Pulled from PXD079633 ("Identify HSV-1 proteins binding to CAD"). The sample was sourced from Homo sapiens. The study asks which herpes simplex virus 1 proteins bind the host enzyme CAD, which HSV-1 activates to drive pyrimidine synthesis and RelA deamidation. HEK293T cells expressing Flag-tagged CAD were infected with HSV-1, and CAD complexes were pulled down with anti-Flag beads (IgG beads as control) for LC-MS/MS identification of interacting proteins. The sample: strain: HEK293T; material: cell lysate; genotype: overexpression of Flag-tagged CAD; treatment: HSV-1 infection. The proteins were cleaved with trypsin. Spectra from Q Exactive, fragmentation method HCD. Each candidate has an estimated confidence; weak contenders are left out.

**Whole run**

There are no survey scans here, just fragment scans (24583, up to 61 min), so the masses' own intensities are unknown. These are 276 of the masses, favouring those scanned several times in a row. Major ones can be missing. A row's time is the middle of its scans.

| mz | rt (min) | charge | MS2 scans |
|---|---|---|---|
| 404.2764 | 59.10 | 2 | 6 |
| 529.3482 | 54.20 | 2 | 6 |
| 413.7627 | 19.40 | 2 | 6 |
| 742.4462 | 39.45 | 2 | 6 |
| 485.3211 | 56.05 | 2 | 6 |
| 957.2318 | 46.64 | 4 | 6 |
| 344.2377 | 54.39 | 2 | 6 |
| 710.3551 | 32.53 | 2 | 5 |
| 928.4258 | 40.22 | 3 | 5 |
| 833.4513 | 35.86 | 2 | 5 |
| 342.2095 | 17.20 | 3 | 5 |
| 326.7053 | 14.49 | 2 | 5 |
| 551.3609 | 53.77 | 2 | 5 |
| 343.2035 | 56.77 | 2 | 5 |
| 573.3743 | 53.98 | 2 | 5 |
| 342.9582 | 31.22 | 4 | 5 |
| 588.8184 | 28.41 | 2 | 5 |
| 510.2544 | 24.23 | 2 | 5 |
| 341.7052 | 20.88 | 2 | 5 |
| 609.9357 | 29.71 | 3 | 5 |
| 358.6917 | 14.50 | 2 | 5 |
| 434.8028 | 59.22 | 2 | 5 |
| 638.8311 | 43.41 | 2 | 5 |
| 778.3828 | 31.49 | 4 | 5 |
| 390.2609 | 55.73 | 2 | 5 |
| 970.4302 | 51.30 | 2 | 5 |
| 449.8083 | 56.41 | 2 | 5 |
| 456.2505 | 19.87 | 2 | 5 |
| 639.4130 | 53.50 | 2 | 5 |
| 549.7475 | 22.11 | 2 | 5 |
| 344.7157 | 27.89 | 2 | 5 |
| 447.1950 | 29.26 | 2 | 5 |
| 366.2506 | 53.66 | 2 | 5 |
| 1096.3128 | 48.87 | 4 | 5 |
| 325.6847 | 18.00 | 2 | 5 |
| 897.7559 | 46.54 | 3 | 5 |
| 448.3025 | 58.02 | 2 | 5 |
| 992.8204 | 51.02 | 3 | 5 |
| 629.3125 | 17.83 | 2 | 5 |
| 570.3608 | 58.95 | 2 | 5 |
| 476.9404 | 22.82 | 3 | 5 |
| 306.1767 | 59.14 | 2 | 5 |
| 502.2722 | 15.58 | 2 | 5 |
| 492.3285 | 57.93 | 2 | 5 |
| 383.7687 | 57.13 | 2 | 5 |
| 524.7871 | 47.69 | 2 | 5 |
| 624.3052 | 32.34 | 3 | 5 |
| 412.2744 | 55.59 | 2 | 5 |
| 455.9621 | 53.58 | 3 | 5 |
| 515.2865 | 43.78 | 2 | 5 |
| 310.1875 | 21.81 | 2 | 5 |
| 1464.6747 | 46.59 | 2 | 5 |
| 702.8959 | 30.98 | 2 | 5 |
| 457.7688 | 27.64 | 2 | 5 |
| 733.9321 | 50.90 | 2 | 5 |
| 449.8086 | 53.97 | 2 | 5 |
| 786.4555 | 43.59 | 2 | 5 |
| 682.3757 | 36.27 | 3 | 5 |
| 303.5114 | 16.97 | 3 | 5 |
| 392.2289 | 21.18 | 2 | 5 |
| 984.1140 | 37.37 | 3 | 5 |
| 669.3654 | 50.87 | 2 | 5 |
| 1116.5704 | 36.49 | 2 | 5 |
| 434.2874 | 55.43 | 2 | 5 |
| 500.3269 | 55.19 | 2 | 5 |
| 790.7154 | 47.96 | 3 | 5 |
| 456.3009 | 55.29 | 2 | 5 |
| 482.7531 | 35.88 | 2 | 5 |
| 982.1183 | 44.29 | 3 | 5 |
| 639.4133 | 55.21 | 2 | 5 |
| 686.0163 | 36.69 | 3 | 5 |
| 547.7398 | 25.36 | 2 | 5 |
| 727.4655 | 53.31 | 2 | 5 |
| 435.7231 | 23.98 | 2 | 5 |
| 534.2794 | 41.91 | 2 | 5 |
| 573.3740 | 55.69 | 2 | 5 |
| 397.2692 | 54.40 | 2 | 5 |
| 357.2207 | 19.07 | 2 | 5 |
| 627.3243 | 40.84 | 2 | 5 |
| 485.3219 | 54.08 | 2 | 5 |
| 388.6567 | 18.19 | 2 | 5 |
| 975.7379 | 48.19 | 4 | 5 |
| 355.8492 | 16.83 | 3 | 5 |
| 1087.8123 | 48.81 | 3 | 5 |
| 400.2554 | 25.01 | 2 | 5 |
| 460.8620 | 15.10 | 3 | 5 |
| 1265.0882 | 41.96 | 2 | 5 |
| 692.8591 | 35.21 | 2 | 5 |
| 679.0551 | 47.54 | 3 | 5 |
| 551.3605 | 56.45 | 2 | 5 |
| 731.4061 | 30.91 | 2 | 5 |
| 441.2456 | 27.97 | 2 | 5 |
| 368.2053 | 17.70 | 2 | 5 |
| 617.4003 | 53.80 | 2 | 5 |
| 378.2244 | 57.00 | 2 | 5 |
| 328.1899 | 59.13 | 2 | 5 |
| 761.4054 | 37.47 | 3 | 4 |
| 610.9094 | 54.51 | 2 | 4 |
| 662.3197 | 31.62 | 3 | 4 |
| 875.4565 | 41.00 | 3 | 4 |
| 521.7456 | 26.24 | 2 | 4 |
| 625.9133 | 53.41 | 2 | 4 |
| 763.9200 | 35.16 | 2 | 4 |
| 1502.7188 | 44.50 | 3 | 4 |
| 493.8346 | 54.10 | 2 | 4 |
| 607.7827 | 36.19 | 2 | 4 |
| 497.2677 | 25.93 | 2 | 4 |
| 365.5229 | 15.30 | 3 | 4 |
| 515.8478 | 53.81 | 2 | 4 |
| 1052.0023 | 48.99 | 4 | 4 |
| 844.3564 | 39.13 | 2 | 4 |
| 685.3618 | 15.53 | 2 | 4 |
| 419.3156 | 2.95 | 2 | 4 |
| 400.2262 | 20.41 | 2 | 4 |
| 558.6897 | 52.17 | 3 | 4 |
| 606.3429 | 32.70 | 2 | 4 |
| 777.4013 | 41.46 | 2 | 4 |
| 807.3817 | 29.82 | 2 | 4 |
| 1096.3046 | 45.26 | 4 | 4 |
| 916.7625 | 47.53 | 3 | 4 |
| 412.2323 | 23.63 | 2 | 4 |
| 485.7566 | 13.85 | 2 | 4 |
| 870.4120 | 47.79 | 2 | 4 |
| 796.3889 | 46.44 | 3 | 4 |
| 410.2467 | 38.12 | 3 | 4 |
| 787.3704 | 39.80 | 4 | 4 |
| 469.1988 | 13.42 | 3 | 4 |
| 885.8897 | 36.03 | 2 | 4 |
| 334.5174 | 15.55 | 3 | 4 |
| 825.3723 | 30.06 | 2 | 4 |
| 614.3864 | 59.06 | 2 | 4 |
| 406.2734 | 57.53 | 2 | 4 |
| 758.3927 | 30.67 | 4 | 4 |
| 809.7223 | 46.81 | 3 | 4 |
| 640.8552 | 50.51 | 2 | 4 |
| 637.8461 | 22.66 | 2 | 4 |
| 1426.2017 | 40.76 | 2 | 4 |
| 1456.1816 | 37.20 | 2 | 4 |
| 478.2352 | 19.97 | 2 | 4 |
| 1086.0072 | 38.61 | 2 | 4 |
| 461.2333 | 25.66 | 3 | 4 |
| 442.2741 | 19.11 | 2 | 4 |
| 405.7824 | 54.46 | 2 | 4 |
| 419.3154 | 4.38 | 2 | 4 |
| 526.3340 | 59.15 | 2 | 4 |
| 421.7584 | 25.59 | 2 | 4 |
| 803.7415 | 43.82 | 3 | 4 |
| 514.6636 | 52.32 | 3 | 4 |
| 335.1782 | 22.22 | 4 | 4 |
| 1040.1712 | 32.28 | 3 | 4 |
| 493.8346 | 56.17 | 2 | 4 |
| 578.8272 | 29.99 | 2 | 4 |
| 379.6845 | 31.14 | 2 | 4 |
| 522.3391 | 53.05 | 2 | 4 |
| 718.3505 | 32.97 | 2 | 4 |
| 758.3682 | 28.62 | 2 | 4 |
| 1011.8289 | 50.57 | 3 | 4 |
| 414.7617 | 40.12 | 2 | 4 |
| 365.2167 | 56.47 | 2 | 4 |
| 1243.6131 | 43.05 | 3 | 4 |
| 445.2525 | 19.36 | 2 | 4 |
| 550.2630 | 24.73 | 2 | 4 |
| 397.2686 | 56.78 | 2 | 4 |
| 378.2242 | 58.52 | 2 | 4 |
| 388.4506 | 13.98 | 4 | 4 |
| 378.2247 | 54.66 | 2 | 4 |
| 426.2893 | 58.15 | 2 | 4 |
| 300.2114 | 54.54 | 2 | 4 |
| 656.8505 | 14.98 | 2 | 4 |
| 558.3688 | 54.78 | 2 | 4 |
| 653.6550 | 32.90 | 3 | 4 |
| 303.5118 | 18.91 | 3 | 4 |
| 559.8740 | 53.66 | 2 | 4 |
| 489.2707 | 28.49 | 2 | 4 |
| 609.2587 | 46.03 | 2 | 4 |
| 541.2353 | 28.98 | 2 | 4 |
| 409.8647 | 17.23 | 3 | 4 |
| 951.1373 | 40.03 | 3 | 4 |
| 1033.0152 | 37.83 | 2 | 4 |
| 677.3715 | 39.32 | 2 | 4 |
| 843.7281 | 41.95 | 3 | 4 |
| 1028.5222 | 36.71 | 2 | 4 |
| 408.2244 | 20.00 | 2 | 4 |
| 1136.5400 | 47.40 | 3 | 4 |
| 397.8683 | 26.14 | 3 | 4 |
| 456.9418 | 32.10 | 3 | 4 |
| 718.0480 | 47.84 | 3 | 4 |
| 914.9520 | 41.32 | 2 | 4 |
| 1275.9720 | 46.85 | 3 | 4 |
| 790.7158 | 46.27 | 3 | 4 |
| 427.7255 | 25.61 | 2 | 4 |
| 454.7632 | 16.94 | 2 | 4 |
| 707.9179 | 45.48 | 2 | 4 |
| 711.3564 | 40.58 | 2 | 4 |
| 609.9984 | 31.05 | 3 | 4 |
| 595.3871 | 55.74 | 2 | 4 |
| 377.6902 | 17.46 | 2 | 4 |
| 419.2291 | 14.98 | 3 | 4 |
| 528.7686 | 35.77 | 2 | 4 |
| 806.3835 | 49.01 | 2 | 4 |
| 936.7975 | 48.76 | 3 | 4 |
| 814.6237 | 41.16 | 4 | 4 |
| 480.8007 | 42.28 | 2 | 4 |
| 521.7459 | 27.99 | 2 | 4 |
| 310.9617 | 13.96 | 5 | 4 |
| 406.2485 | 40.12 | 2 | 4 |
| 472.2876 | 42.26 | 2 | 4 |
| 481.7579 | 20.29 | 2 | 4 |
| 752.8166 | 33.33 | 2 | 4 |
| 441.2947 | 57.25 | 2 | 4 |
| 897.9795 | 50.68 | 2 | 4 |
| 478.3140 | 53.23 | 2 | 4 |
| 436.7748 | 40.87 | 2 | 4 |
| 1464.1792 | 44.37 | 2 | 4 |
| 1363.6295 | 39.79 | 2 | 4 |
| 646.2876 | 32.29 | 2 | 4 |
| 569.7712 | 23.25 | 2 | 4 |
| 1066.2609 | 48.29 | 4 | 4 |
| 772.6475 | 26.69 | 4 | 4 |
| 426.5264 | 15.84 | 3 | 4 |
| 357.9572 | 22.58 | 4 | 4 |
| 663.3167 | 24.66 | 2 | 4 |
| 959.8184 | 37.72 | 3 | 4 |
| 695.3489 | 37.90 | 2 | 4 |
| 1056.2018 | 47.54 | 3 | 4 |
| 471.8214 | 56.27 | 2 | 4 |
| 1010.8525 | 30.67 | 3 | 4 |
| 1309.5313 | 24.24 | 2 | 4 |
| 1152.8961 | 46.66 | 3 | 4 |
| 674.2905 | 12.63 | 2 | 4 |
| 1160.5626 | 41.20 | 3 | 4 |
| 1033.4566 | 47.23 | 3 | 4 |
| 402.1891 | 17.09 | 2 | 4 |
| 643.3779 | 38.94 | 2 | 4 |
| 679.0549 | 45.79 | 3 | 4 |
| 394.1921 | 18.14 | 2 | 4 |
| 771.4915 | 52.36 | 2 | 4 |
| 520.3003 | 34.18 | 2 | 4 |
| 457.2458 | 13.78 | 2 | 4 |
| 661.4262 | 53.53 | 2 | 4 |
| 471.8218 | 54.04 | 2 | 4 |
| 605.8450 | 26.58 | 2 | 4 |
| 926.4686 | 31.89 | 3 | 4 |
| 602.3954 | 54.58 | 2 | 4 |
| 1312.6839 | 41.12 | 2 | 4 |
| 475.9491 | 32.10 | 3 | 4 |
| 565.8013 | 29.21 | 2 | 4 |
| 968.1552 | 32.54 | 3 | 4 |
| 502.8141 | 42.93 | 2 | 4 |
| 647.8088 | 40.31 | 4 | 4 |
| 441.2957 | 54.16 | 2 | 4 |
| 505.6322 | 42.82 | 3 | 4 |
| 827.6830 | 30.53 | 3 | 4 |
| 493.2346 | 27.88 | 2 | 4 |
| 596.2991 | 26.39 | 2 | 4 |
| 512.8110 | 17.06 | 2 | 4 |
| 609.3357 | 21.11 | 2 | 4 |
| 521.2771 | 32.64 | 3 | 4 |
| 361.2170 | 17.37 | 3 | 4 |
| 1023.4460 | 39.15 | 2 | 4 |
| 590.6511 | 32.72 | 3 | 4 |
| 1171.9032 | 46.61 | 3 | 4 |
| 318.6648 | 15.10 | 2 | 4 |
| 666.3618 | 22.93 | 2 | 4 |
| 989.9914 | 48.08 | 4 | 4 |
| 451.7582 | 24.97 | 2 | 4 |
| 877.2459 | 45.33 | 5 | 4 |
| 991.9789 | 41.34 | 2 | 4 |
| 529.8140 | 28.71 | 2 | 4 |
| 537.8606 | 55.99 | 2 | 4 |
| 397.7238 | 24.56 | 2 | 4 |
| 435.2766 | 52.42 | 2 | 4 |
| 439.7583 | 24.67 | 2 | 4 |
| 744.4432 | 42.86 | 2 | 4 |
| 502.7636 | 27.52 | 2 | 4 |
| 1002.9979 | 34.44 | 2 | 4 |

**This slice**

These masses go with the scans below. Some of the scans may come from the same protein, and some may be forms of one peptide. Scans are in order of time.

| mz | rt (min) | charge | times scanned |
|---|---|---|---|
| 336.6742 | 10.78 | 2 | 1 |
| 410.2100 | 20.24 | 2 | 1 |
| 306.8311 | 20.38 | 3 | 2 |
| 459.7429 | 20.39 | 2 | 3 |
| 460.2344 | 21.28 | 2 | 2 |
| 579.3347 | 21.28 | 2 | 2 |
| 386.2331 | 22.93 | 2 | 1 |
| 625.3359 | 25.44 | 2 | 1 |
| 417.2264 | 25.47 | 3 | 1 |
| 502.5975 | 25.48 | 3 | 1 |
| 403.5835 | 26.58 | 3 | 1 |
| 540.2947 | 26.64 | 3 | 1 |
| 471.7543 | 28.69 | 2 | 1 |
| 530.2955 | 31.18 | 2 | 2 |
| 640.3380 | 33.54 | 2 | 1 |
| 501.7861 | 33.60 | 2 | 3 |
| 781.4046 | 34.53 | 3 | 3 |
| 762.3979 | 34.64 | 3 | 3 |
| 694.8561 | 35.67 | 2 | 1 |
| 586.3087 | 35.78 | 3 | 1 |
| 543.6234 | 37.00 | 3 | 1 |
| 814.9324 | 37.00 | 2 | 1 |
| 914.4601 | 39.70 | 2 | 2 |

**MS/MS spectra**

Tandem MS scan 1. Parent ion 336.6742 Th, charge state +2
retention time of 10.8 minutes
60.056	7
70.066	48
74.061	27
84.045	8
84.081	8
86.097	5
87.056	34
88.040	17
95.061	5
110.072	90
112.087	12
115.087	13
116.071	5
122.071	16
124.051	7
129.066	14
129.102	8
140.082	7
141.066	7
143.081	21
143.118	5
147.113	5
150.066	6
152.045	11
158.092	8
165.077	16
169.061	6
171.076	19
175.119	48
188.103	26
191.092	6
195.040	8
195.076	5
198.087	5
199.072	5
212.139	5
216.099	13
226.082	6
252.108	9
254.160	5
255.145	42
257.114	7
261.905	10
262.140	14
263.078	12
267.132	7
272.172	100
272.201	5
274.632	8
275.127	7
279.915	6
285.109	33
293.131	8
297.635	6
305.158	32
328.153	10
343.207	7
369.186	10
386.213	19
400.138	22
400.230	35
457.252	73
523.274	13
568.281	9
Call: NTGGAPR
P(correct): 0.99
Alternative assignments: none
From: Multifunctional protein CAD (CAD, P27708)
Fragment annotation: {"imm P": 70.066, "imm T": 74.061, "a1": 87.056, "imm R-NH3": 112.087, "int. GA": 129.066, "y1-NH3": 158.092, "y1": 175.119, "a2": 188.103, "b2-H2O": 198.087, "b2-NH3": 199.072, "b2": 216.099, "y2-H2O": 254.160, "y2-NH3": 255.145, "y2": 272.172, "y3": 343.207, "y4": 400.230, "y5": 457.252}

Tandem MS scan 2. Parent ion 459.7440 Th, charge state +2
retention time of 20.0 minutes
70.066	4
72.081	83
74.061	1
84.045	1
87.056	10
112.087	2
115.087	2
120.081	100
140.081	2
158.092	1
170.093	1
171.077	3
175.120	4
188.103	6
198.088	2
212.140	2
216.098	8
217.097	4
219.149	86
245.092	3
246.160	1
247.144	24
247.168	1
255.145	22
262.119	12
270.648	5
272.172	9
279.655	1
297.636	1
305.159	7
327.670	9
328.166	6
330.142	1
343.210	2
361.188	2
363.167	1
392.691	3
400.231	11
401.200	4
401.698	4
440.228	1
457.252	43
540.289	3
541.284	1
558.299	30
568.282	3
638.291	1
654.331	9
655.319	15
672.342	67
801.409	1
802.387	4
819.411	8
Compared with scan 1, the neutral mass is about 246.14 Da heavier. Recurring here: that scan's y1, y2, y3, y4 and y5.
Call: VFNTGGAPR
P(correct): 0.99
Alternative assignments: none
From: Multifunctional protein CAD (CAD, P27708)
Fragment annotation: {"imm P": 70.066, "imm V": 72.081, "imm T": 74.061, "imm N": 87.056, "imm R-NH3": 112.087, "imm F": 120.081, "y1-NH3": 158.092, "y1": 175.120, "int. NT-CO": 188.103, "int. NT-H2O": 198.088, "int. NT": 216.098, "a2": 219.149, "b2": 247.144, "y2-NH3": 255.145, "int. FN": 262.119, "y6-H2O 2+": 270.648, "y2": 272.172, "y6 2+": 279.655, "y7-H2O 2+": 327.670, "y7-NH3 2+": 328.166, "int. NTGG": 330.142, "y3": 343.210, "b3": 361.188, "int. FNT": 363.167, "y4": 400.231, "y8-H2O 2+": 401.200, "y8-NH3 2+": 401.698, "y5-NH3": 440.228, "y5": 457.252, "y6-H2O": 540.289, "y6": 558.299, "y7-H2O": 654.331, "y7-NH3": 655.319, "y7": 672.342, "y8-NH3": 802.387, "y8": 819.411}

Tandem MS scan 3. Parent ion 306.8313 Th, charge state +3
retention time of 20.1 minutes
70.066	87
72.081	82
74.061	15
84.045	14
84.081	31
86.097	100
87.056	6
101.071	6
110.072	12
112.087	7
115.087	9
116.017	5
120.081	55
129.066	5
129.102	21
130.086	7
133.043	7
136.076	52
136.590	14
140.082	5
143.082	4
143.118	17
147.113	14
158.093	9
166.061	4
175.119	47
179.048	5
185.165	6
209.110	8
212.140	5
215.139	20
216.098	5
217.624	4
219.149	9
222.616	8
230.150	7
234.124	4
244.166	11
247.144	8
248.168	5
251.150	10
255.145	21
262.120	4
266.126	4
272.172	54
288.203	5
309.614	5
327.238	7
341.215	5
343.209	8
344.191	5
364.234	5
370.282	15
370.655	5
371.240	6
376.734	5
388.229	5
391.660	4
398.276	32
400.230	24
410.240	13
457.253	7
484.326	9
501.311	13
Same neutral mass as scan 2, at another charge and at about the same time. Recurring here: scan 2's b2, y1, y2, y3, y4 and y5.
Call: VFNTGGAPR
P(correct): 0.99
Alternative assignments: none
From: Multifunctional protein CAD (CAD, P27708)
Fragment annotation: {"imm P": 70.066, "imm V": 72.081, "imm T": 74.061, "imm N": 87.056, "int. GA-CO": 101.071, "imm R-NH3": 112.087, "imm F": 120.081, "int. GA": 129.066, "y2 2+": 136.590, "y1-NH3": 158.093, "y1": 175.119, "int. NT": 216.098, "a2": 219.149, "int. FN-CO": 234.124, "b2": 247.144, "y2-NH3": 255.145, "int. FN": 262.120, "y2": 272.172, "y3": 343.209, "y4": 400.230, "y5": 457.253}

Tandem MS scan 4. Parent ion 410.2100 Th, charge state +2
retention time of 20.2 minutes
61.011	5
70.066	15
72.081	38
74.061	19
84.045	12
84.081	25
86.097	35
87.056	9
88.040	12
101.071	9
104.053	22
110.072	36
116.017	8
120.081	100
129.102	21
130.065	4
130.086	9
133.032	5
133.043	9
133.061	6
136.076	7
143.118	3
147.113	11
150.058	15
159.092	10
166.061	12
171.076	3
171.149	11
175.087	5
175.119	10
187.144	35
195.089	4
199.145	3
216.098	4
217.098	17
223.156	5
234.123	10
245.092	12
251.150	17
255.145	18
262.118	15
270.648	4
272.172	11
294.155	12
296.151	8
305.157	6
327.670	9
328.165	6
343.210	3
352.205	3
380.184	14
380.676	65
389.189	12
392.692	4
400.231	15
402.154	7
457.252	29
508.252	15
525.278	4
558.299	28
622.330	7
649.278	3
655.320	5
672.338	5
Compared with scan 3, this peptide measures about 99.07 Da lighter. The peaks in common include that scan's y1, y2, y3, y4 and y5.
Call: FNTGGAPR
P(correct): 0.99
Alternative assignments: none
From: Multifunctional protein CAD (CAD, P27708)
Fragment annotation: {"imm P": 70.066, "imm T": 74.061, "imm N": 87.056, "imm F": 120.081, "y1": 175.119, "int. TGG": 216.098, "a2": 234.123, "b2-NH3": 245.092, "y2-NH3": 255.145, "b2": 262.118, "y6-H2O 2+": 270.648, "y2": 272.172, "y7-H2O 2+": 327.670, "y7-NH3 2+": 328.165, "y3": 343.210, "y4": 400.231, "y5": 457.252, "y6": 558.299, "y7-NH3": 655.320, "y7": 672.338}

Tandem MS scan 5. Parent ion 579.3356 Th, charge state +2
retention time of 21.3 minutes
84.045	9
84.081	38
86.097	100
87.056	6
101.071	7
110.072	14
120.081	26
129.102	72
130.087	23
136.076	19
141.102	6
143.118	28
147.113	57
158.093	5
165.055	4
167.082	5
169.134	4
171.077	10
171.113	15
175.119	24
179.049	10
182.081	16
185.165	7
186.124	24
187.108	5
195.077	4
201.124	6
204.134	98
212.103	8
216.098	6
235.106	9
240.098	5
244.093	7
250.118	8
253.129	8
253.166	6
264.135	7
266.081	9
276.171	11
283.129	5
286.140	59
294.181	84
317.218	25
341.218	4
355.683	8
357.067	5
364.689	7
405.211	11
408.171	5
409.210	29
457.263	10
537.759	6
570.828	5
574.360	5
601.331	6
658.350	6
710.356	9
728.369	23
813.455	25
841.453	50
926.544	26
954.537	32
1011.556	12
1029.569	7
Call: (cam)-LREQGSLLGK
P(correct): 0.60
Alternative assignments: LRE(cam)QGSLLGK [0.20]; another sequence or form [0.20]
From: Multifunctional protein CAD (CAD, P27708), if the peptide is right
Fragment annotation under the best match: {"imm E-H2O": 84.045, "imm K-NH3": 84.081, "imm L/I": 86.097, "imm Q": 101.071, "y1-H2O": 129.102, "y1-NH3": 130.087, "a1": 143.118, "y1": 147.113, "b1": 171.113, "y2-H2O": 186.124, "y2-NH3": 187.108, "int. SL": 201.124, "y2": 204.134, "y3": 317.218, "b6-H2O 2+": 355.683, "b6 2+": 364.689, "precursor-NH3 2+": 570.828, "y6": 574.360, "b6-H2O": 710.356, "b6": 728.369, "a7": 813.455, "b7": 841.453, "a8": 926.544, "b8": 954.537, "b9": 1011.556}

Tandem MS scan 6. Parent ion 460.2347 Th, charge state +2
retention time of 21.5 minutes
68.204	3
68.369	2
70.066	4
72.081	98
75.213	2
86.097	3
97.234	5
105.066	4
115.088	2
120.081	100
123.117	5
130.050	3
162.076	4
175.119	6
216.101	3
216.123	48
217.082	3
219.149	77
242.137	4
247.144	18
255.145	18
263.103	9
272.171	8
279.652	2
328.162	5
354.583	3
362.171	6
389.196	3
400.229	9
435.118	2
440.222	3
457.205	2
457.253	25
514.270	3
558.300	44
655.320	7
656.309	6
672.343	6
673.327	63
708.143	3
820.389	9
Relative to scan 2, the neutral mass is about 0.98 Da heavier. Shared peaks include scan 2's b2, y1, y2, y4, y5, y6 and y6 2+. Shifted by that mass: scan 2's b3 to 362.171, y7 to 673.327, y8 to 820.389.
Call: VFN(deam)TGGAPR
P(correct): 0.99
Alternative assignments: none
From: Multifunctional protein CAD (CAD, P27708)
Fragment annotation: {"imm P": 70.066, "imm V": 72.081, "imm F": 120.081, "y1": 175.119, "int. N(deam)T": 217.082, "a2": 219.149, "b2": 247.144, "y2-NH3": 255.145, "int. FN(deam)": 263.103, "y2": 272.171, "y6 2+": 279.652, "y7-H2O 2+": 328.162, "b3": 362.171, "y4": 400.229, "y5-NH3": 440.222, "y5": 457.253, "y6": 558.300, "y7-H2O": 655.320, "y7": 673.327, "y8": 820.389}

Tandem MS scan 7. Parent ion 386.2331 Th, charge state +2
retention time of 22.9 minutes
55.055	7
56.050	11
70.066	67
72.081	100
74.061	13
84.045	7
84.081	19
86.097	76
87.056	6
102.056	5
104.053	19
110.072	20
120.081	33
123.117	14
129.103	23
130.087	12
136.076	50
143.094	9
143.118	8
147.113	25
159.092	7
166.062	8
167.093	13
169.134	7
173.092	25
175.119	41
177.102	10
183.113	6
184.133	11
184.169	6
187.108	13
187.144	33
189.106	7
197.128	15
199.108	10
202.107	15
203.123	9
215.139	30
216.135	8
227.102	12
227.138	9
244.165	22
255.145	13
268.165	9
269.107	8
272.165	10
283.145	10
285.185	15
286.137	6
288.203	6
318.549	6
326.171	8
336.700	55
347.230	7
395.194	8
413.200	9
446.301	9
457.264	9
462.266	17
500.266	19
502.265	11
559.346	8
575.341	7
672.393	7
Call: VPEVSIK
P(correct): 0.98
Alternative assignments: none
From: Multifunctional protein CAD (CAD, P27708)
Fragment annotation: {"imm P": 70.066, "imm V": 72.081, "imm E-H2O": 84.045, "imm K-NH3": 84.081, "imm L/I": 86.097, "imm E": 102.056, "y1-H2O": 129.103, "y1-NH3": 130.087, "y1": 147.113, "a2": 169.134, "b2": 197.128, "y4-NH3 2+": 215.139, "b3": 326.171, "y6 2+": 336.700, "y3": 347.230, "y4": 446.301, "y5": 575.341, "y6": 672.393}

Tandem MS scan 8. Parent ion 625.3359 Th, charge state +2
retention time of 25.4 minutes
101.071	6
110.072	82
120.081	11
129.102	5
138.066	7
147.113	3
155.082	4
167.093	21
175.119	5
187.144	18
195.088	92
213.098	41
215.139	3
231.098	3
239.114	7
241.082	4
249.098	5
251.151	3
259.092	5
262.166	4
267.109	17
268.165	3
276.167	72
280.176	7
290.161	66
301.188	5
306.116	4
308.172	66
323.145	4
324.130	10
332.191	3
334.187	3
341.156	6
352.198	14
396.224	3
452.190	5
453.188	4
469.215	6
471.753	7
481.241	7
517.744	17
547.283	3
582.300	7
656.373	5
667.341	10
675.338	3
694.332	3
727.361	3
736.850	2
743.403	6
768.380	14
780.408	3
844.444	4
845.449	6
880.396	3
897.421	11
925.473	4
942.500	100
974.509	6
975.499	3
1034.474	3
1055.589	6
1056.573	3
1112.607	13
Call: HGIPGLQGVDTR
P(correct): 0.99
Alternative assignments: none
From: Multifunctional protein CAD (CAD, P27708)
Fragment annotation: {"imm Q": 101.071, "imm H": 110.072, "int. PG": 155.082, "a2": 167.093, "y1": 175.119, "b2": 195.088, "int. GIP": 268.165, "y2": 276.167, "a3": 280.176, "b3-H2O": 290.161, "b3": 308.172, "b7 2+": 352.198, "int. PGLQ": 396.224, "y9 2+": 471.753, "y5": 547.283, "y6": 675.338, "y8": 845.449, "y9-NH3": 925.473, "y9": 942.500, "b10": 974.509, "y10": 1055.589, "y11": 1112.607}

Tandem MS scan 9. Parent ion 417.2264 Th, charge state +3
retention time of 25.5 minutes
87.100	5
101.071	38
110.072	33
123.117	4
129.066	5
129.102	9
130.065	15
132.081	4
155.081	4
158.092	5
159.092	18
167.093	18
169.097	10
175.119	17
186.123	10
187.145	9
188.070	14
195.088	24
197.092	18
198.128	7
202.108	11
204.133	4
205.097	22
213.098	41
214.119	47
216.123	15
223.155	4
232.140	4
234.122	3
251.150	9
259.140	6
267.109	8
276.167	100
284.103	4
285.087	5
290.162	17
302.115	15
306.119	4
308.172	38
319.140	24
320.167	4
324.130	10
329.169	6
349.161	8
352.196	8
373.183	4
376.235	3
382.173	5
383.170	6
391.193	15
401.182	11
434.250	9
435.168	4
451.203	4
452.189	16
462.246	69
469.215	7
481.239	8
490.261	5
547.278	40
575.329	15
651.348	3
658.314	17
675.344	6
The same neutral mass as scan 8, in a different charge state and at about the same time. Shared peaks include scan 8's b2, b3, b7 2+, y1, y2, y5 and y6.
Call: HGIPGLQGVDTR
P(correct): 0.99
Alternative assignments: none
From: Multifunctional protein CAD (CAD, P27708)
Fragment annotation: {"imm Q": 101.071, "imm H": 110.072, "int. PG": 155.081, "y1-NH3": 158.092, "a2": 167.093, "y1": 175.119, "b2": 195.088, "y2-NH3": 259.140, "y2": 276.167, "b3-H2O": 290.162, "b3": 308.172, "y6-H2O 2+": 329.169, "b7 2+": 352.196, "y3-H2O": 373.183, "y3": 391.193, "a5": 434.250, "b5": 462.246, "y4": 490.261, "y5": 547.278, "b6": 575.329, "y6-NH3": 658.314, "y6": 675.344}

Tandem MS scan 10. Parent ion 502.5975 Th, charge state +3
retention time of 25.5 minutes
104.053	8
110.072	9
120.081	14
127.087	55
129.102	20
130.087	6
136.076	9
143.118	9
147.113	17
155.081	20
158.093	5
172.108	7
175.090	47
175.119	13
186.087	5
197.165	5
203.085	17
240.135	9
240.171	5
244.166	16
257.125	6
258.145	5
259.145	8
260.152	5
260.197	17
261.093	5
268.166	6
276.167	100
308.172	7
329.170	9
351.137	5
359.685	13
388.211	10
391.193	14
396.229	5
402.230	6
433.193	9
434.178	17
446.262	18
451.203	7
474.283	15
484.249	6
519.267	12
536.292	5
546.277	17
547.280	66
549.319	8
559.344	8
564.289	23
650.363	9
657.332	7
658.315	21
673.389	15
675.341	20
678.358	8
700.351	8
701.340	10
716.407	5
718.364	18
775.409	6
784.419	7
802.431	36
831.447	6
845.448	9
Relative to scan 9, the neutral mass is about 256.11 Da heavier. The peaks in common include scan 9's y1, y2, y3, y5 and y6. Shifted by that mass: that scan's b2 to 451.203 (b4 here), b3 to 564.289 (b5 here), b5 to 718.364 (b7 here), b6 to 831.447 (b8 here).
Call: QQHGIPGLQGVDTR
P(correct): 0.99
Alternative assignments: none
From: Multifunctional protein CAD (CAD, P27708)
Fragment annotation: {"imm H": 110.072, "int. PG-CO": 127.087, "int. PG": 155.081, "y1-NH3": 158.093, "y1": 175.119, "int. QG": 186.087, "b2": 257.125, "int. GIP": 268.166, "y2": 276.167, "int. HGI": 308.172, "y6-H2O 2+": 329.170, "b7 2+": 359.685, "y3": 391.193, "b4-H2O": 433.193, "b4-NH3": 434.178, "b4": 451.203, "a5": 536.292, "b5-H2O": 546.277, "y5": 547.280, "b5": 564.289, "y6-H2O": 657.332, "y6-NH3": 658.315, "y6": 675.341, "b7-H2O": 700.351, "b7-NH3": 701.340, "b7": 718.364, "b8": 831.447, "y8": 845.448}

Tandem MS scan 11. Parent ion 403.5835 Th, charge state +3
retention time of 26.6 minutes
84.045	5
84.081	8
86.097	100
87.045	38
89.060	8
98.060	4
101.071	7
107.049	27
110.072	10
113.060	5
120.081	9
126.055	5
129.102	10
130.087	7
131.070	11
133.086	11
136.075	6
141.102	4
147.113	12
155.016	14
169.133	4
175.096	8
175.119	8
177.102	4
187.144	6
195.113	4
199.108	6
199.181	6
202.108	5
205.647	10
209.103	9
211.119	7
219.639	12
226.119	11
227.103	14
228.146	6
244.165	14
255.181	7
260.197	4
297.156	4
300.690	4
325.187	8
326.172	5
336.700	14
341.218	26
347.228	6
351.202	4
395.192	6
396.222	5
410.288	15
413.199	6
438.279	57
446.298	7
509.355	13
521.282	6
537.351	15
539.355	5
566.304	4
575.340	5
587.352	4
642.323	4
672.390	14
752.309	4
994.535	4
Compared with scan 7, the neutral mass is about 437.28 Da heavier. The peaks in common include that scan's y1, y3, y4, y5, y6 and y6 2+.
Call: ARPLVPEVSIK
P(correct): 0.99
Alternative assignments: none
From: Multifunctional protein CAD (CAD, P27708)
Fragment annotation: {"imm E-H2O": 84.045, "imm K-NH3": 84.081, "imm L/I": 86.097, "y1-H2O": 129.102, "y1-NH3": 130.087, "y1": 147.113, "b2-NH3": 211.119, "b2": 228.146, "y2": 260.197, "int. VPE": 326.172, "y6 2+": 336.700, "y3": 347.228, "a4": 410.288, "b4": 438.279, "y4": 446.298, "a5": 509.355, "b5": 537.351, "y5": 575.340, "y6": 672.390}

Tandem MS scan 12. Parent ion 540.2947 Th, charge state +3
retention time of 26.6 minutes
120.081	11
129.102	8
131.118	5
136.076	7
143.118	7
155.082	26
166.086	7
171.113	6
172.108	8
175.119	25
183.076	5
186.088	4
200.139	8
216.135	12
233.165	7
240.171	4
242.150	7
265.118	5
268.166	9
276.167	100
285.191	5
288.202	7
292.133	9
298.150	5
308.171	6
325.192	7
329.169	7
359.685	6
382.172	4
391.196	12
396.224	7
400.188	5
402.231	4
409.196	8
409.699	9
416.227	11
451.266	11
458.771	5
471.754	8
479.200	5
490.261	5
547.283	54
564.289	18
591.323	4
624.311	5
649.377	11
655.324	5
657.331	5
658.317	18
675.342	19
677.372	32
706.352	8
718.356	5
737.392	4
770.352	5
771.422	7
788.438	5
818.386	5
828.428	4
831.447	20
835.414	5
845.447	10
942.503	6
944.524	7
Against scan 10, the neutral mass is about 113.09 Da heavier. Shared peaks include scan 10's y1, y2, y3, y5, y6 and y8. Shifted by that mass, divided by the ion's charge: scan 10's b4 to 564.289 (b5 here), b5 to 677.372 (b6 here), b7 to 831.447 (b8 here), b7 2+ to 416.227 (b8 2+ here), b8 to 944.524 (b9 here).
Call: LQQHGIPGLQGVDTR
P(correct): 0.99
Alternative assignments: none
From: Multifunctional protein CAD (CAD, P27708)
Fragment annotation: {"int. GI-CO": 143.118, "int. PG": 155.082, "int. GI": 171.113, "y1": 175.119, "int. QG": 186.088, "b2": 242.150, "int. GIP": 268.166, "y2": 276.167, "int. HGI": 308.171, "y6-H2O 2+": 329.169, "y3": 391.196, "int. PGLQ": 396.224, "b8 2+": 416.227, "y9 2+": 471.754, "y4": 490.261, "y5": 547.283, "b5": 564.289, "a6": 649.377, "y6-H2O": 657.331, "y6-NH3": 658.317, "y6": 675.342, "b6": 677.372, "y8-NH3": 828.428, "b8": 831.447, "y8": 845.447, "y9": 942.503, "b9": 944.524}

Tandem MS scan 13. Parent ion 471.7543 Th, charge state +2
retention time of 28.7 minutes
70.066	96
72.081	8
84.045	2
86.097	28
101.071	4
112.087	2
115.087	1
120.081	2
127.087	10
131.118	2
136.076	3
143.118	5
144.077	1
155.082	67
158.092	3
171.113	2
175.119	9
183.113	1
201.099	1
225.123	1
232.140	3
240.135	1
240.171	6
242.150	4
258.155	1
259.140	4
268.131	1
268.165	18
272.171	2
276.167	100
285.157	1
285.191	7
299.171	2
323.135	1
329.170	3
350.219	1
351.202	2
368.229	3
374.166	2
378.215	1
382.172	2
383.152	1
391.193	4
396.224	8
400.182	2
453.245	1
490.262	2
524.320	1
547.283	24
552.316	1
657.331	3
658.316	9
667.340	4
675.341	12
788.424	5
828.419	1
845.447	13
Compared with scan 8, this peptide measures about 307.16 Da lighter. Recurring here: scan 8's y1, y2, y5, y6 and y8. Shifted by that mass: that scan's b10 to 667.340 (b7 here).
Call: PGLQGVDTR
P(correct): 0.99
Alternative assignments: none
From: Multifunctional protein CAD (CAD, P27708)
Fragment annotation: {"imm P": 70.066, "imm V": 72.081, "imm Q-NH3": 84.045, "imm L/I": 86.097, "imm Q": 101.071, "imm R-NH3": 112.087, "a2": 127.087, "int. GL-CO": 143.118, "b2": 155.082, "y1-NH3": 158.092, "int. GL": 171.113, "y1": 175.119, "a3": 240.171, "int. LQ": 242.150, "y2-H2O": 258.155, "y2-NH3": 259.140, "b3": 268.165, "y2": 276.167, "int. QGV": 285.157, "int. GLQ": 299.171, "y6-H2O 2+": 329.170, "a4": 368.229, "y3-NH3": 374.166, "b4-H2O": 378.215, "y3": 391.193, "b4": 396.224, "int. QGVD": 400.182, "b5": 453.245, "y4": 490.262, "a6": 524.320, "y5": 547.283, "b6": 552.316, "y6-H2O": 657.331, "y6-NH3": 658.316, "b7": 667.340, "y6": 675.341, "y7": 788.424, "y8-NH3": 828.419, "y8": 845.447}

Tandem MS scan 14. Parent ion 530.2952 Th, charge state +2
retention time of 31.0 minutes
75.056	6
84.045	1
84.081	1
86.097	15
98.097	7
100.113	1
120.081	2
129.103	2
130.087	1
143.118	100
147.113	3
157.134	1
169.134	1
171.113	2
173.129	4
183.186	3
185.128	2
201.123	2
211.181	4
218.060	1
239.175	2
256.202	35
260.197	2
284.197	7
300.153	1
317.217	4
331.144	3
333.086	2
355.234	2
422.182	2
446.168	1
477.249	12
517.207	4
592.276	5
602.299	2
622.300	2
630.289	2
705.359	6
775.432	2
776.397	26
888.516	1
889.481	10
Call: (cam)-ILALDC(cam)GLK
P(correct): 0.85
Alternative assignments: another sequence or form [0.15]
From: Multifunctional protein CAD (CAD, P27708)
Fragment annotation: {"imm K-NH3": 84.081, "imm L/I": 86.097, "y1-H2O": 129.103, "y1-NH3": 130.087, "a1": 143.118, "y1": 147.113, "int. LA-CO": 157.134, "b1": 171.113, "int. LA": 185.128, "int. C(cam)G": 218.060, "a2": 256.202, "y2": 260.197, "b2": 284.197, "int. ALD": 300.153, "y3": 317.217, "int. C(cam)GL": 331.144, "int. DC(cam)G": 333.086, "b3": 355.234, "int. LDC(cam)G": 446.168, "y4": 477.249, "y5": 592.276, "y6": 705.359, "y7": 776.397, "y8": 889.481}

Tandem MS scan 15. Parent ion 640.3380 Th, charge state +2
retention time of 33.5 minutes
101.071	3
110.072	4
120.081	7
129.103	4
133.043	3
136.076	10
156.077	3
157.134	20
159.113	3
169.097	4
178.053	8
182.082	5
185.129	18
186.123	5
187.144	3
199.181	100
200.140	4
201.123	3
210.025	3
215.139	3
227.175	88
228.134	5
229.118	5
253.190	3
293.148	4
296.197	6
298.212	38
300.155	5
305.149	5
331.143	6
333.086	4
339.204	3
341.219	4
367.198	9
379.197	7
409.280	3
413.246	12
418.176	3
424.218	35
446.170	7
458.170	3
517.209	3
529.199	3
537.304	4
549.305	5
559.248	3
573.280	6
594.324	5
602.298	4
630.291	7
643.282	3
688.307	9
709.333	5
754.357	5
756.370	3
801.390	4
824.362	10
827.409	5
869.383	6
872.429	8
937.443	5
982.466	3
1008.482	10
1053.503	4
Call: ILALDC(cam)GLKYN
P(correct): 0.99
Alternative assignments: none
From: Multifunctional protein CAD (CAD, P27708)
Fragment annotation: {"imm C(cam)": 133.043, "imm Y": 136.076, "int. LA-CO": 157.134, "int. LA": 185.129, "a2": 199.181, "int. LD-CO": 201.123, "b2": 227.175, "int. LD": 229.118, "b3": 298.212, "int. ALD": 300.155, "int. C(cam)GL": 331.143, "int. DC(cam)G": 333.086, "y3": 424.218, "int. LDC(cam)G": 446.170, "y4": 537.304, "y5": 594.324, "y6": 754.357, "y7": 869.383, "y8": 982.466, "y9": 1053.503}

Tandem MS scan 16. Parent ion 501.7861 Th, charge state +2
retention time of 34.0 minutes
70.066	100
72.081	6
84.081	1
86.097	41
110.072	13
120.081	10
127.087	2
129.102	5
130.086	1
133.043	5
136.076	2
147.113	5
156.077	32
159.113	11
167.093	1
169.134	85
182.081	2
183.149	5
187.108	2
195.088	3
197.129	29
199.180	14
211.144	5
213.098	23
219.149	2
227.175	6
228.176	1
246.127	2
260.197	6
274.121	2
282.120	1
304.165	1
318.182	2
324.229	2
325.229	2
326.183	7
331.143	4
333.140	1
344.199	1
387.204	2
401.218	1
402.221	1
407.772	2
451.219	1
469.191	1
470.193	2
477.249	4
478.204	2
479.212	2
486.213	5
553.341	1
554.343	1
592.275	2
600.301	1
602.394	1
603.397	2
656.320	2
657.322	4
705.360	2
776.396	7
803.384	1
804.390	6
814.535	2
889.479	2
Compared with scan 14, the neutral mass is about 57.02 Da lighter. The peaks in common include that scan's y1, y2, y4, y5, y6, y7 and y8. Moved by the same mass: that scan's b2 to 227.175.
Call: ILALDC(cam)GLK
P(correct): 0.99
Alternative assignments: none
From: Multifunctional protein CAD (CAD, P27708)
Fragment annotation: {"imm K-NH3": 84.081, "imm L/I": 86.097, "y1-H2O": 129.102, "y1-NH3": 130.086, "imm C(cam)": 133.043, "y1": 147.113, "a2": 199.180, "b2": 227.175, "y2": 260.197, "y4": 477.249, "y5": 592.275, "y6": 705.360, "y7": 776.396, "y8": 889.479}

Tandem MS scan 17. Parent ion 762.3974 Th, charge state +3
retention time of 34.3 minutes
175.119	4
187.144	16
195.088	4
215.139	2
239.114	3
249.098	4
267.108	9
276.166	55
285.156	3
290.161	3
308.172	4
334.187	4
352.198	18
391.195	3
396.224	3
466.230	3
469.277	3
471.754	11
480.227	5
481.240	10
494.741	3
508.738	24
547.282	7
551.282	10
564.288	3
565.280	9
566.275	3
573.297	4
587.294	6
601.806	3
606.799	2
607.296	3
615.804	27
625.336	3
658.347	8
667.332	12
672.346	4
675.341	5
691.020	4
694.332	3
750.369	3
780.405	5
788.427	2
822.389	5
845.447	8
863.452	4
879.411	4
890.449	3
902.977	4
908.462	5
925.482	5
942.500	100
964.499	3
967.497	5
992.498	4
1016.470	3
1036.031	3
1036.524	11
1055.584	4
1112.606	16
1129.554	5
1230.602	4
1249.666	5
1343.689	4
Against scan 12, the neutral mass is about 666.31 Da heavier. Shared peaks include that scan's y1, y2, y3, y5, y6, y8, y9 and y9 2+. Shifted by that mass: that scan's b2 to 908.462 (b7 here), b5 to 1230.602 (b10 here), b6 to 1343.689 (b11 here).
Call: TLHEWLQQHGIPGLQGVDTR
P(correct): 0.99
Alternative assignments: none
From: Multifunctional protein CAD (CAD, P27708)
Fragment annotation: {"y1": 175.119, "a2": 187.144, "int. HG": 195.088, "b2": 215.139, "int. HE-CO": 239.114, "int. HE-H2O": 249.098, "int. HE": 267.108, "y2": 276.166, "int. QGV": 285.156, "int. HGI": 308.172, "b3-H2O": 334.187, "b3": 352.198, "y3": 391.195, "int. PGLQ": 396.224, "y9 2+": 471.754, "b4": 481.240, "y5": 547.282, "int. LHEW": 566.275, "b9 2+": 587.294, "b10-H2O 2+": 606.799, "b10-NH3 2+": 607.296, "b10 2+": 615.804, "y12 2+": 625.336, "b11 2+": 672.346, "y6": 675.341, "y18 3+": 691.020, "b6": 780.405, "y7": 788.427, "y8": 845.447, "b7-H2O": 890.449, "y16 2+": 902.977, "b7": 908.462, "y9-NH3": 925.482, "y9": 942.500, "y17 2+": 967.497, "y18 2+": 1036.031, "b8": 1036.524, "y10": 1055.584, "y11": 1112.606, "b10": 1230.602, "y12": 1249.666, "b11": 1343.689}

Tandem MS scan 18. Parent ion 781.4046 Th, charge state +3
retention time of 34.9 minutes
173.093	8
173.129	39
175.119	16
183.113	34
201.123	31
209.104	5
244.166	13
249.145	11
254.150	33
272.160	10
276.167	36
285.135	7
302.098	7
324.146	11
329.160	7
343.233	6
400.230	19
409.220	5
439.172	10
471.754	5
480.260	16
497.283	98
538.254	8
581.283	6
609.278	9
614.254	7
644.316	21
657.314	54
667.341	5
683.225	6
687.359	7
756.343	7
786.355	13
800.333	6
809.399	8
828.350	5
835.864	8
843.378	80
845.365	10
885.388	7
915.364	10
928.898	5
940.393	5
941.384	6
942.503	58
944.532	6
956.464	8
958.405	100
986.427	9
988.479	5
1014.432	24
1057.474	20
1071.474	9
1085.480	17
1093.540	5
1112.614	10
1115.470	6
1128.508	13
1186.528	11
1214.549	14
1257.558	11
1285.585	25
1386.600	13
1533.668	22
Call: (cam)-TLHEWLQQHGIPGLQGVDTR
P(correct): 0.30
Alternative assignments: another sequence or form [0.70]
From: Multifunctional protein CAD (CAD, P27708), if the peptide is right
Fragment annotation: {"y1": 175.119, "a2": 244.166, "b2-H2O": 254.150, "b2": 272.160, "y2": 276.167, "b3": 409.220, "y9 2+": 471.754, "b10 2+": 644.316, "y9": 942.503, "b8": 1093.540, "y11": 1112.614}

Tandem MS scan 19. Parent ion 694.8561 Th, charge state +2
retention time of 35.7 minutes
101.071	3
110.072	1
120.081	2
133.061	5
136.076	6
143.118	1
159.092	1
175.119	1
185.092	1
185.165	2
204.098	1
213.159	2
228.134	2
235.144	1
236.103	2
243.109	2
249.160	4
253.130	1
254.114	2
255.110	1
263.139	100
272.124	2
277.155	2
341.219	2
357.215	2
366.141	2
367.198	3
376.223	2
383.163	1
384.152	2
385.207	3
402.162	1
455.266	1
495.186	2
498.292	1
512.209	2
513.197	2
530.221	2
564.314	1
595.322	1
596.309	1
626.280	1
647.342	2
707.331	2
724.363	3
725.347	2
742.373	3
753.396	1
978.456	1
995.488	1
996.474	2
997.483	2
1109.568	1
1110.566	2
Call: LVQNGTEPSSLPF
P(correct): 0.99
Alternative assignments: none
From: Multifunctional protein CAD (CAD, P27708)
Fragment annotation: {"imm Q": 101.071, "imm F": 120.081, "int. PS": 185.092, "a2": 185.165, "b2": 213.159, "int. VQ": 228.134, "int. QN": 243.109, "int. PSS-H2O": 254.114, "y2": 263.139, "int. PSS": 272.124, "b3": 341.219, "y3": 376.223, "int. PSSL": 385.207, "int. NGTE": 402.162, "b4": 455.266, "b6-H2O": 595.322, "b6-NH3": 596.309, "y6": 647.342, "b7-H2O": 724.363, "b7-NH3": 725.347, "b7": 742.373, "b10-H2O": 995.488}

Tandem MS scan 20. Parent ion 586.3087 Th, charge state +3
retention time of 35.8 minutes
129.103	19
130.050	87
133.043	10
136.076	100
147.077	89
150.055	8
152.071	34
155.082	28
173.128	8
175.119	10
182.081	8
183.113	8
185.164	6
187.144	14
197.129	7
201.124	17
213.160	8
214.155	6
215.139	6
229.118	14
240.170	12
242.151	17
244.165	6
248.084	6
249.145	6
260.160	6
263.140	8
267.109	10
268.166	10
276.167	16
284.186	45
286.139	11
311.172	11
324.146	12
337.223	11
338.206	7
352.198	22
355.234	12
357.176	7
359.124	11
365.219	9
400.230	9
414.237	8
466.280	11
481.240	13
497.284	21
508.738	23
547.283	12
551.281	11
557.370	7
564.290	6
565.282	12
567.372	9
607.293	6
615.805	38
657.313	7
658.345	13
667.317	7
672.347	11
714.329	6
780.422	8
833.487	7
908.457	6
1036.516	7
Relative to scan 17, the neutral mass is about 528.27 Da lighter. Recurring here: that scan's b2, b3, b4, b7, b8, b10 2+ and b11 2+. Shifted by that mass: that scan's y6 to 147.077 (y1 here), y7 to 260.160 (y2 here), y9 to 414.237 (y4 here).
Call: TLHEWLQQHGIPGLQ
P(correct): 0.99
Alternative assignments: none
From: Multifunctional protein CAD (CAD, P27708)
Fragment annotation: {"y1-NH3": 130.050, "y1": 147.077, "a2": 187.144, "b2-H2O": 197.129, "b2": 215.139, "y2-H2O": 242.151, "y2": 260.160, "int. GIP": 268.166, "b3": 352.198, "y4": 414.237, "b4": 481.240, "b10-NH3 2+": 607.293, "b10 2+": 615.805, "b5": 667.317, "b11 2+": 672.347, "b7": 908.457, "b8": 1036.516}

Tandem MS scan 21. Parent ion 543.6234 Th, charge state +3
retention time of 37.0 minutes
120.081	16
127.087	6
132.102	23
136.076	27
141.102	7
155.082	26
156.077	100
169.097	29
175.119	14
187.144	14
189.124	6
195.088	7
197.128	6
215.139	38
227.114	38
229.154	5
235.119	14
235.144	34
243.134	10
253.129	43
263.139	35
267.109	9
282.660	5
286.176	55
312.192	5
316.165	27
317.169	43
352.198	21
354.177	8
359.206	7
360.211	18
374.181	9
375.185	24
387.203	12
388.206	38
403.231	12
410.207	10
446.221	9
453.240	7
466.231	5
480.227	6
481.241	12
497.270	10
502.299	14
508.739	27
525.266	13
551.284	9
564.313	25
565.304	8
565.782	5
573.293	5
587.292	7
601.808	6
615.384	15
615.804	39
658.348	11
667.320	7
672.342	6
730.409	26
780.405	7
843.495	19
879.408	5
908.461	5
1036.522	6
Against scan 20, the neutral mass is about 128.06 Da lighter. Shared peaks include that scan's b2, b3, b4, b5, b7, b8, b10 2+ and b11 2+. Moved by the same mass: scan 20's y2 to 132.102 (y1 here), y4 to 286.176 (y3 here).
Call: TLHEWLQQHGIPGL
P(correct): 0.99
Alternative assignments: none
From: Multifunctional protein CAD (CAD, P27708)
Fragment annotation: {"y1": 132.102, "a2": 187.144, "y2": 189.124, "b2-H2O": 197.128, "b2": 215.139, "y3": 286.176, "b3": 352.198, "b7-NH3 2+": 446.221, "b4": 481.241, "b9 2+": 587.292, "b10 2+": 615.804, "b5": 667.320, "b11 2+": 672.342, "b6": 780.405, "b7": 908.461, "b8": 1036.522}

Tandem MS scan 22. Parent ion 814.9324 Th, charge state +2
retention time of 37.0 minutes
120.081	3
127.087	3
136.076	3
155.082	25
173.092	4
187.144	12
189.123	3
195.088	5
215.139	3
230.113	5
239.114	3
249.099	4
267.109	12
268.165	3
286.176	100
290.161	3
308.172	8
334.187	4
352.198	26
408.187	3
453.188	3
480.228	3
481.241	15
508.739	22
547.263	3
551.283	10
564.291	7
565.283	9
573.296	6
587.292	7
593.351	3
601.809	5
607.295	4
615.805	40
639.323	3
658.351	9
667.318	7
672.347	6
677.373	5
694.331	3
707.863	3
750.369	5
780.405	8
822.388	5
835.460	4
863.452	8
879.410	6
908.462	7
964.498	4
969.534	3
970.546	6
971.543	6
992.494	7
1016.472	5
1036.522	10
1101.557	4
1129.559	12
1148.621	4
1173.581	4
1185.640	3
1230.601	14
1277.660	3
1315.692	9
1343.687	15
The same neutral mass as scan 21, at another charge and at about the same time. Recurring here: that scan's b6, b7, b8, b9 2+, b10 2+, b11 2+, y2 and y3.
Call: TLHEWLQQHGIPGL
P(correct): 0.99
Alternative assignments: none
From: Multifunctional protein CAD (CAD, P27708)
Fragment annotation: {"int. PG-CO": 127.087, "int. PG": 155.082, "a2": 187.144, "y2": 189.123, "int. HG": 195.088, "b2": 215.139, "int. HE-CO": 239.114, "int. HE-H2O": 249.099, "int. HE": 267.109, "y3-H2O": 268.165, "y3": 286.176, "int. HGI": 308.172, "b3-H2O": 334.187, "b3": 352.198, "int. HEW": 453.188, "b4": 481.241, "b9 2+": 587.292, "b10-NH3 2+": 607.295, "b10 2+": 615.805, "a5": 639.323, "b5": 667.318, "b11 2+": 672.347, "y12 2+": 707.863, "b6": 780.405, "b7": 908.462, "b8": 1036.522, "y10": 1148.621, "b9": 1173.581, "b10": 1230.601, "y11": 1277.660, "a11": 1315.692, "b11": 1343.687}

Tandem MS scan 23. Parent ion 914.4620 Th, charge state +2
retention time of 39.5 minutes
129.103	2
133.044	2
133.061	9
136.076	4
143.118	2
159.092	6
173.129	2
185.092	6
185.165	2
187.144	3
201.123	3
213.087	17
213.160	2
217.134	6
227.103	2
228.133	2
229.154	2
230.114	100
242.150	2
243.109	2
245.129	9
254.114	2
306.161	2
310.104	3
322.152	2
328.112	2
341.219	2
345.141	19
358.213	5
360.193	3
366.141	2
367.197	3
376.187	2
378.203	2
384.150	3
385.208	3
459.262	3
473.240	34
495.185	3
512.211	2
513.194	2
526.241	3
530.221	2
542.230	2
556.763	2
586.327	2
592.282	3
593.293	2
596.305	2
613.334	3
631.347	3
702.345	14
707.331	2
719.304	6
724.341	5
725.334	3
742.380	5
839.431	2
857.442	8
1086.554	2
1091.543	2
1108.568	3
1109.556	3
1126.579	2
Compared with scan 19, the neutral mass is about 439.21 Da heavier. The peaks in common include that scan's b2, b3 and b7. Shifted by that mass: scan 19's y2 to 702.345 (y6 here), y6 to 1086.554 (y10 here).
Call: LVQNGTEPSSLPFLDPN
P(correct): 0.99
Alternative assignments: none
From: Multifunctional protein CAD (CAD, P27708)
Fragment annotation: {"y1": 133.061, "int. SL-CO": 173.129, "int. PS": 185.092, "a2": 185.165, "int. SL": 201.123, "y2-NH3": 213.087, "b2": 213.160, "int. PF-CO": 217.134, "int. EP": 227.103, "int. VQ": 228.133, "y2": 230.114, "int. QN": 243.109, "int. PF": 245.129, "y3-NH3": 328.112, "b3": 341.219, "y3": 345.141, "int. LPF": 358.213, "int. FLD": 376.187, "int. PSSL": 385.208, "int. PFLD": 473.240, "b6-NH3": 596.305, "b6": 613.334, "y6": 702.345, "b7": 742.380, "b8": 839.431, "y10": 1086.554, "b11-H2O": 1108.568, "b11-NH3": 1109.556, "b11": 1126.579}

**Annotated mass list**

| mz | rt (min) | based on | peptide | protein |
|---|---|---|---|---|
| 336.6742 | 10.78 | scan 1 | NTGGAPR | CAD |
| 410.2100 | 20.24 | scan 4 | FNTGGAPR | CAD |
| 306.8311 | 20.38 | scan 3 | VFNTGGAPR | CAD |
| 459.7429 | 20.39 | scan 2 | VFNTGGAPR | CAD |
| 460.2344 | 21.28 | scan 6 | VFN(deam)TGGAPR | CAD |
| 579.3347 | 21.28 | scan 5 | (cam)-LREQGSLLGK (uncertain) | CAD, if the peptide is right |
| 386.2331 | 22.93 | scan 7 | VPEVSIK | CAD |
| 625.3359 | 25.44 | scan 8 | HGIPGLQGVDTR | CAD |
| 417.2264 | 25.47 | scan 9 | HGIPGLQGVDTR | CAD |
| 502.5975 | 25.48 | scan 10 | QQHGIPGLQGVDTR | CAD |
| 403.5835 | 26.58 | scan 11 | ARPLVPEVSIK | CAD |
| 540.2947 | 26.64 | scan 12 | LQQHGIPGLQGVDTR | CAD |
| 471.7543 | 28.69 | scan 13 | PGLQGVDTR | CAD |
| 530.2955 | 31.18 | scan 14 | (cam)-ILALDC(cam)GLK | CAD |
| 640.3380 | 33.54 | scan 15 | ILALDC(cam)GLKYN | CAD |
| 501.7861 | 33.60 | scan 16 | ILALDC(cam)GLK | CAD |
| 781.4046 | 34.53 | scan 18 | (cam)-TLHEWLQQHGIPGLQGVDTR (only a guess) | CAD, if the peptide is right |
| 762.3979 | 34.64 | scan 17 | TLHEWLQQHGIPGLQGVDTR | CAD |
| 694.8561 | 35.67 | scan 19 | LVQNGTEPSSLPF | CAD |
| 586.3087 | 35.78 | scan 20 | TLHEWLQQHGIPGLQ | CAD |
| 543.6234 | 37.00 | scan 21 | TLHEWLQQHGIPGL | CAD |
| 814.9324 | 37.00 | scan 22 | TLHEWLQQHGIPGL | CAD |
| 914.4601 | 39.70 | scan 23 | LVQNGTEPSSLPFLDPN | CAD |

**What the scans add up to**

- Scans 1, 2, 3, 4, 6, 7, 8, 9, 10, 11, 12, 13, 14, 15, 16, 17, 19, 20, 21, 22 and 23: 16 peptides of Multifunctional protein CAD (CAD, P27708). These scans cover residues 103-122, 138-165 and 169-188 of its 2225 residues. Scans 5 and 18 may belong here too.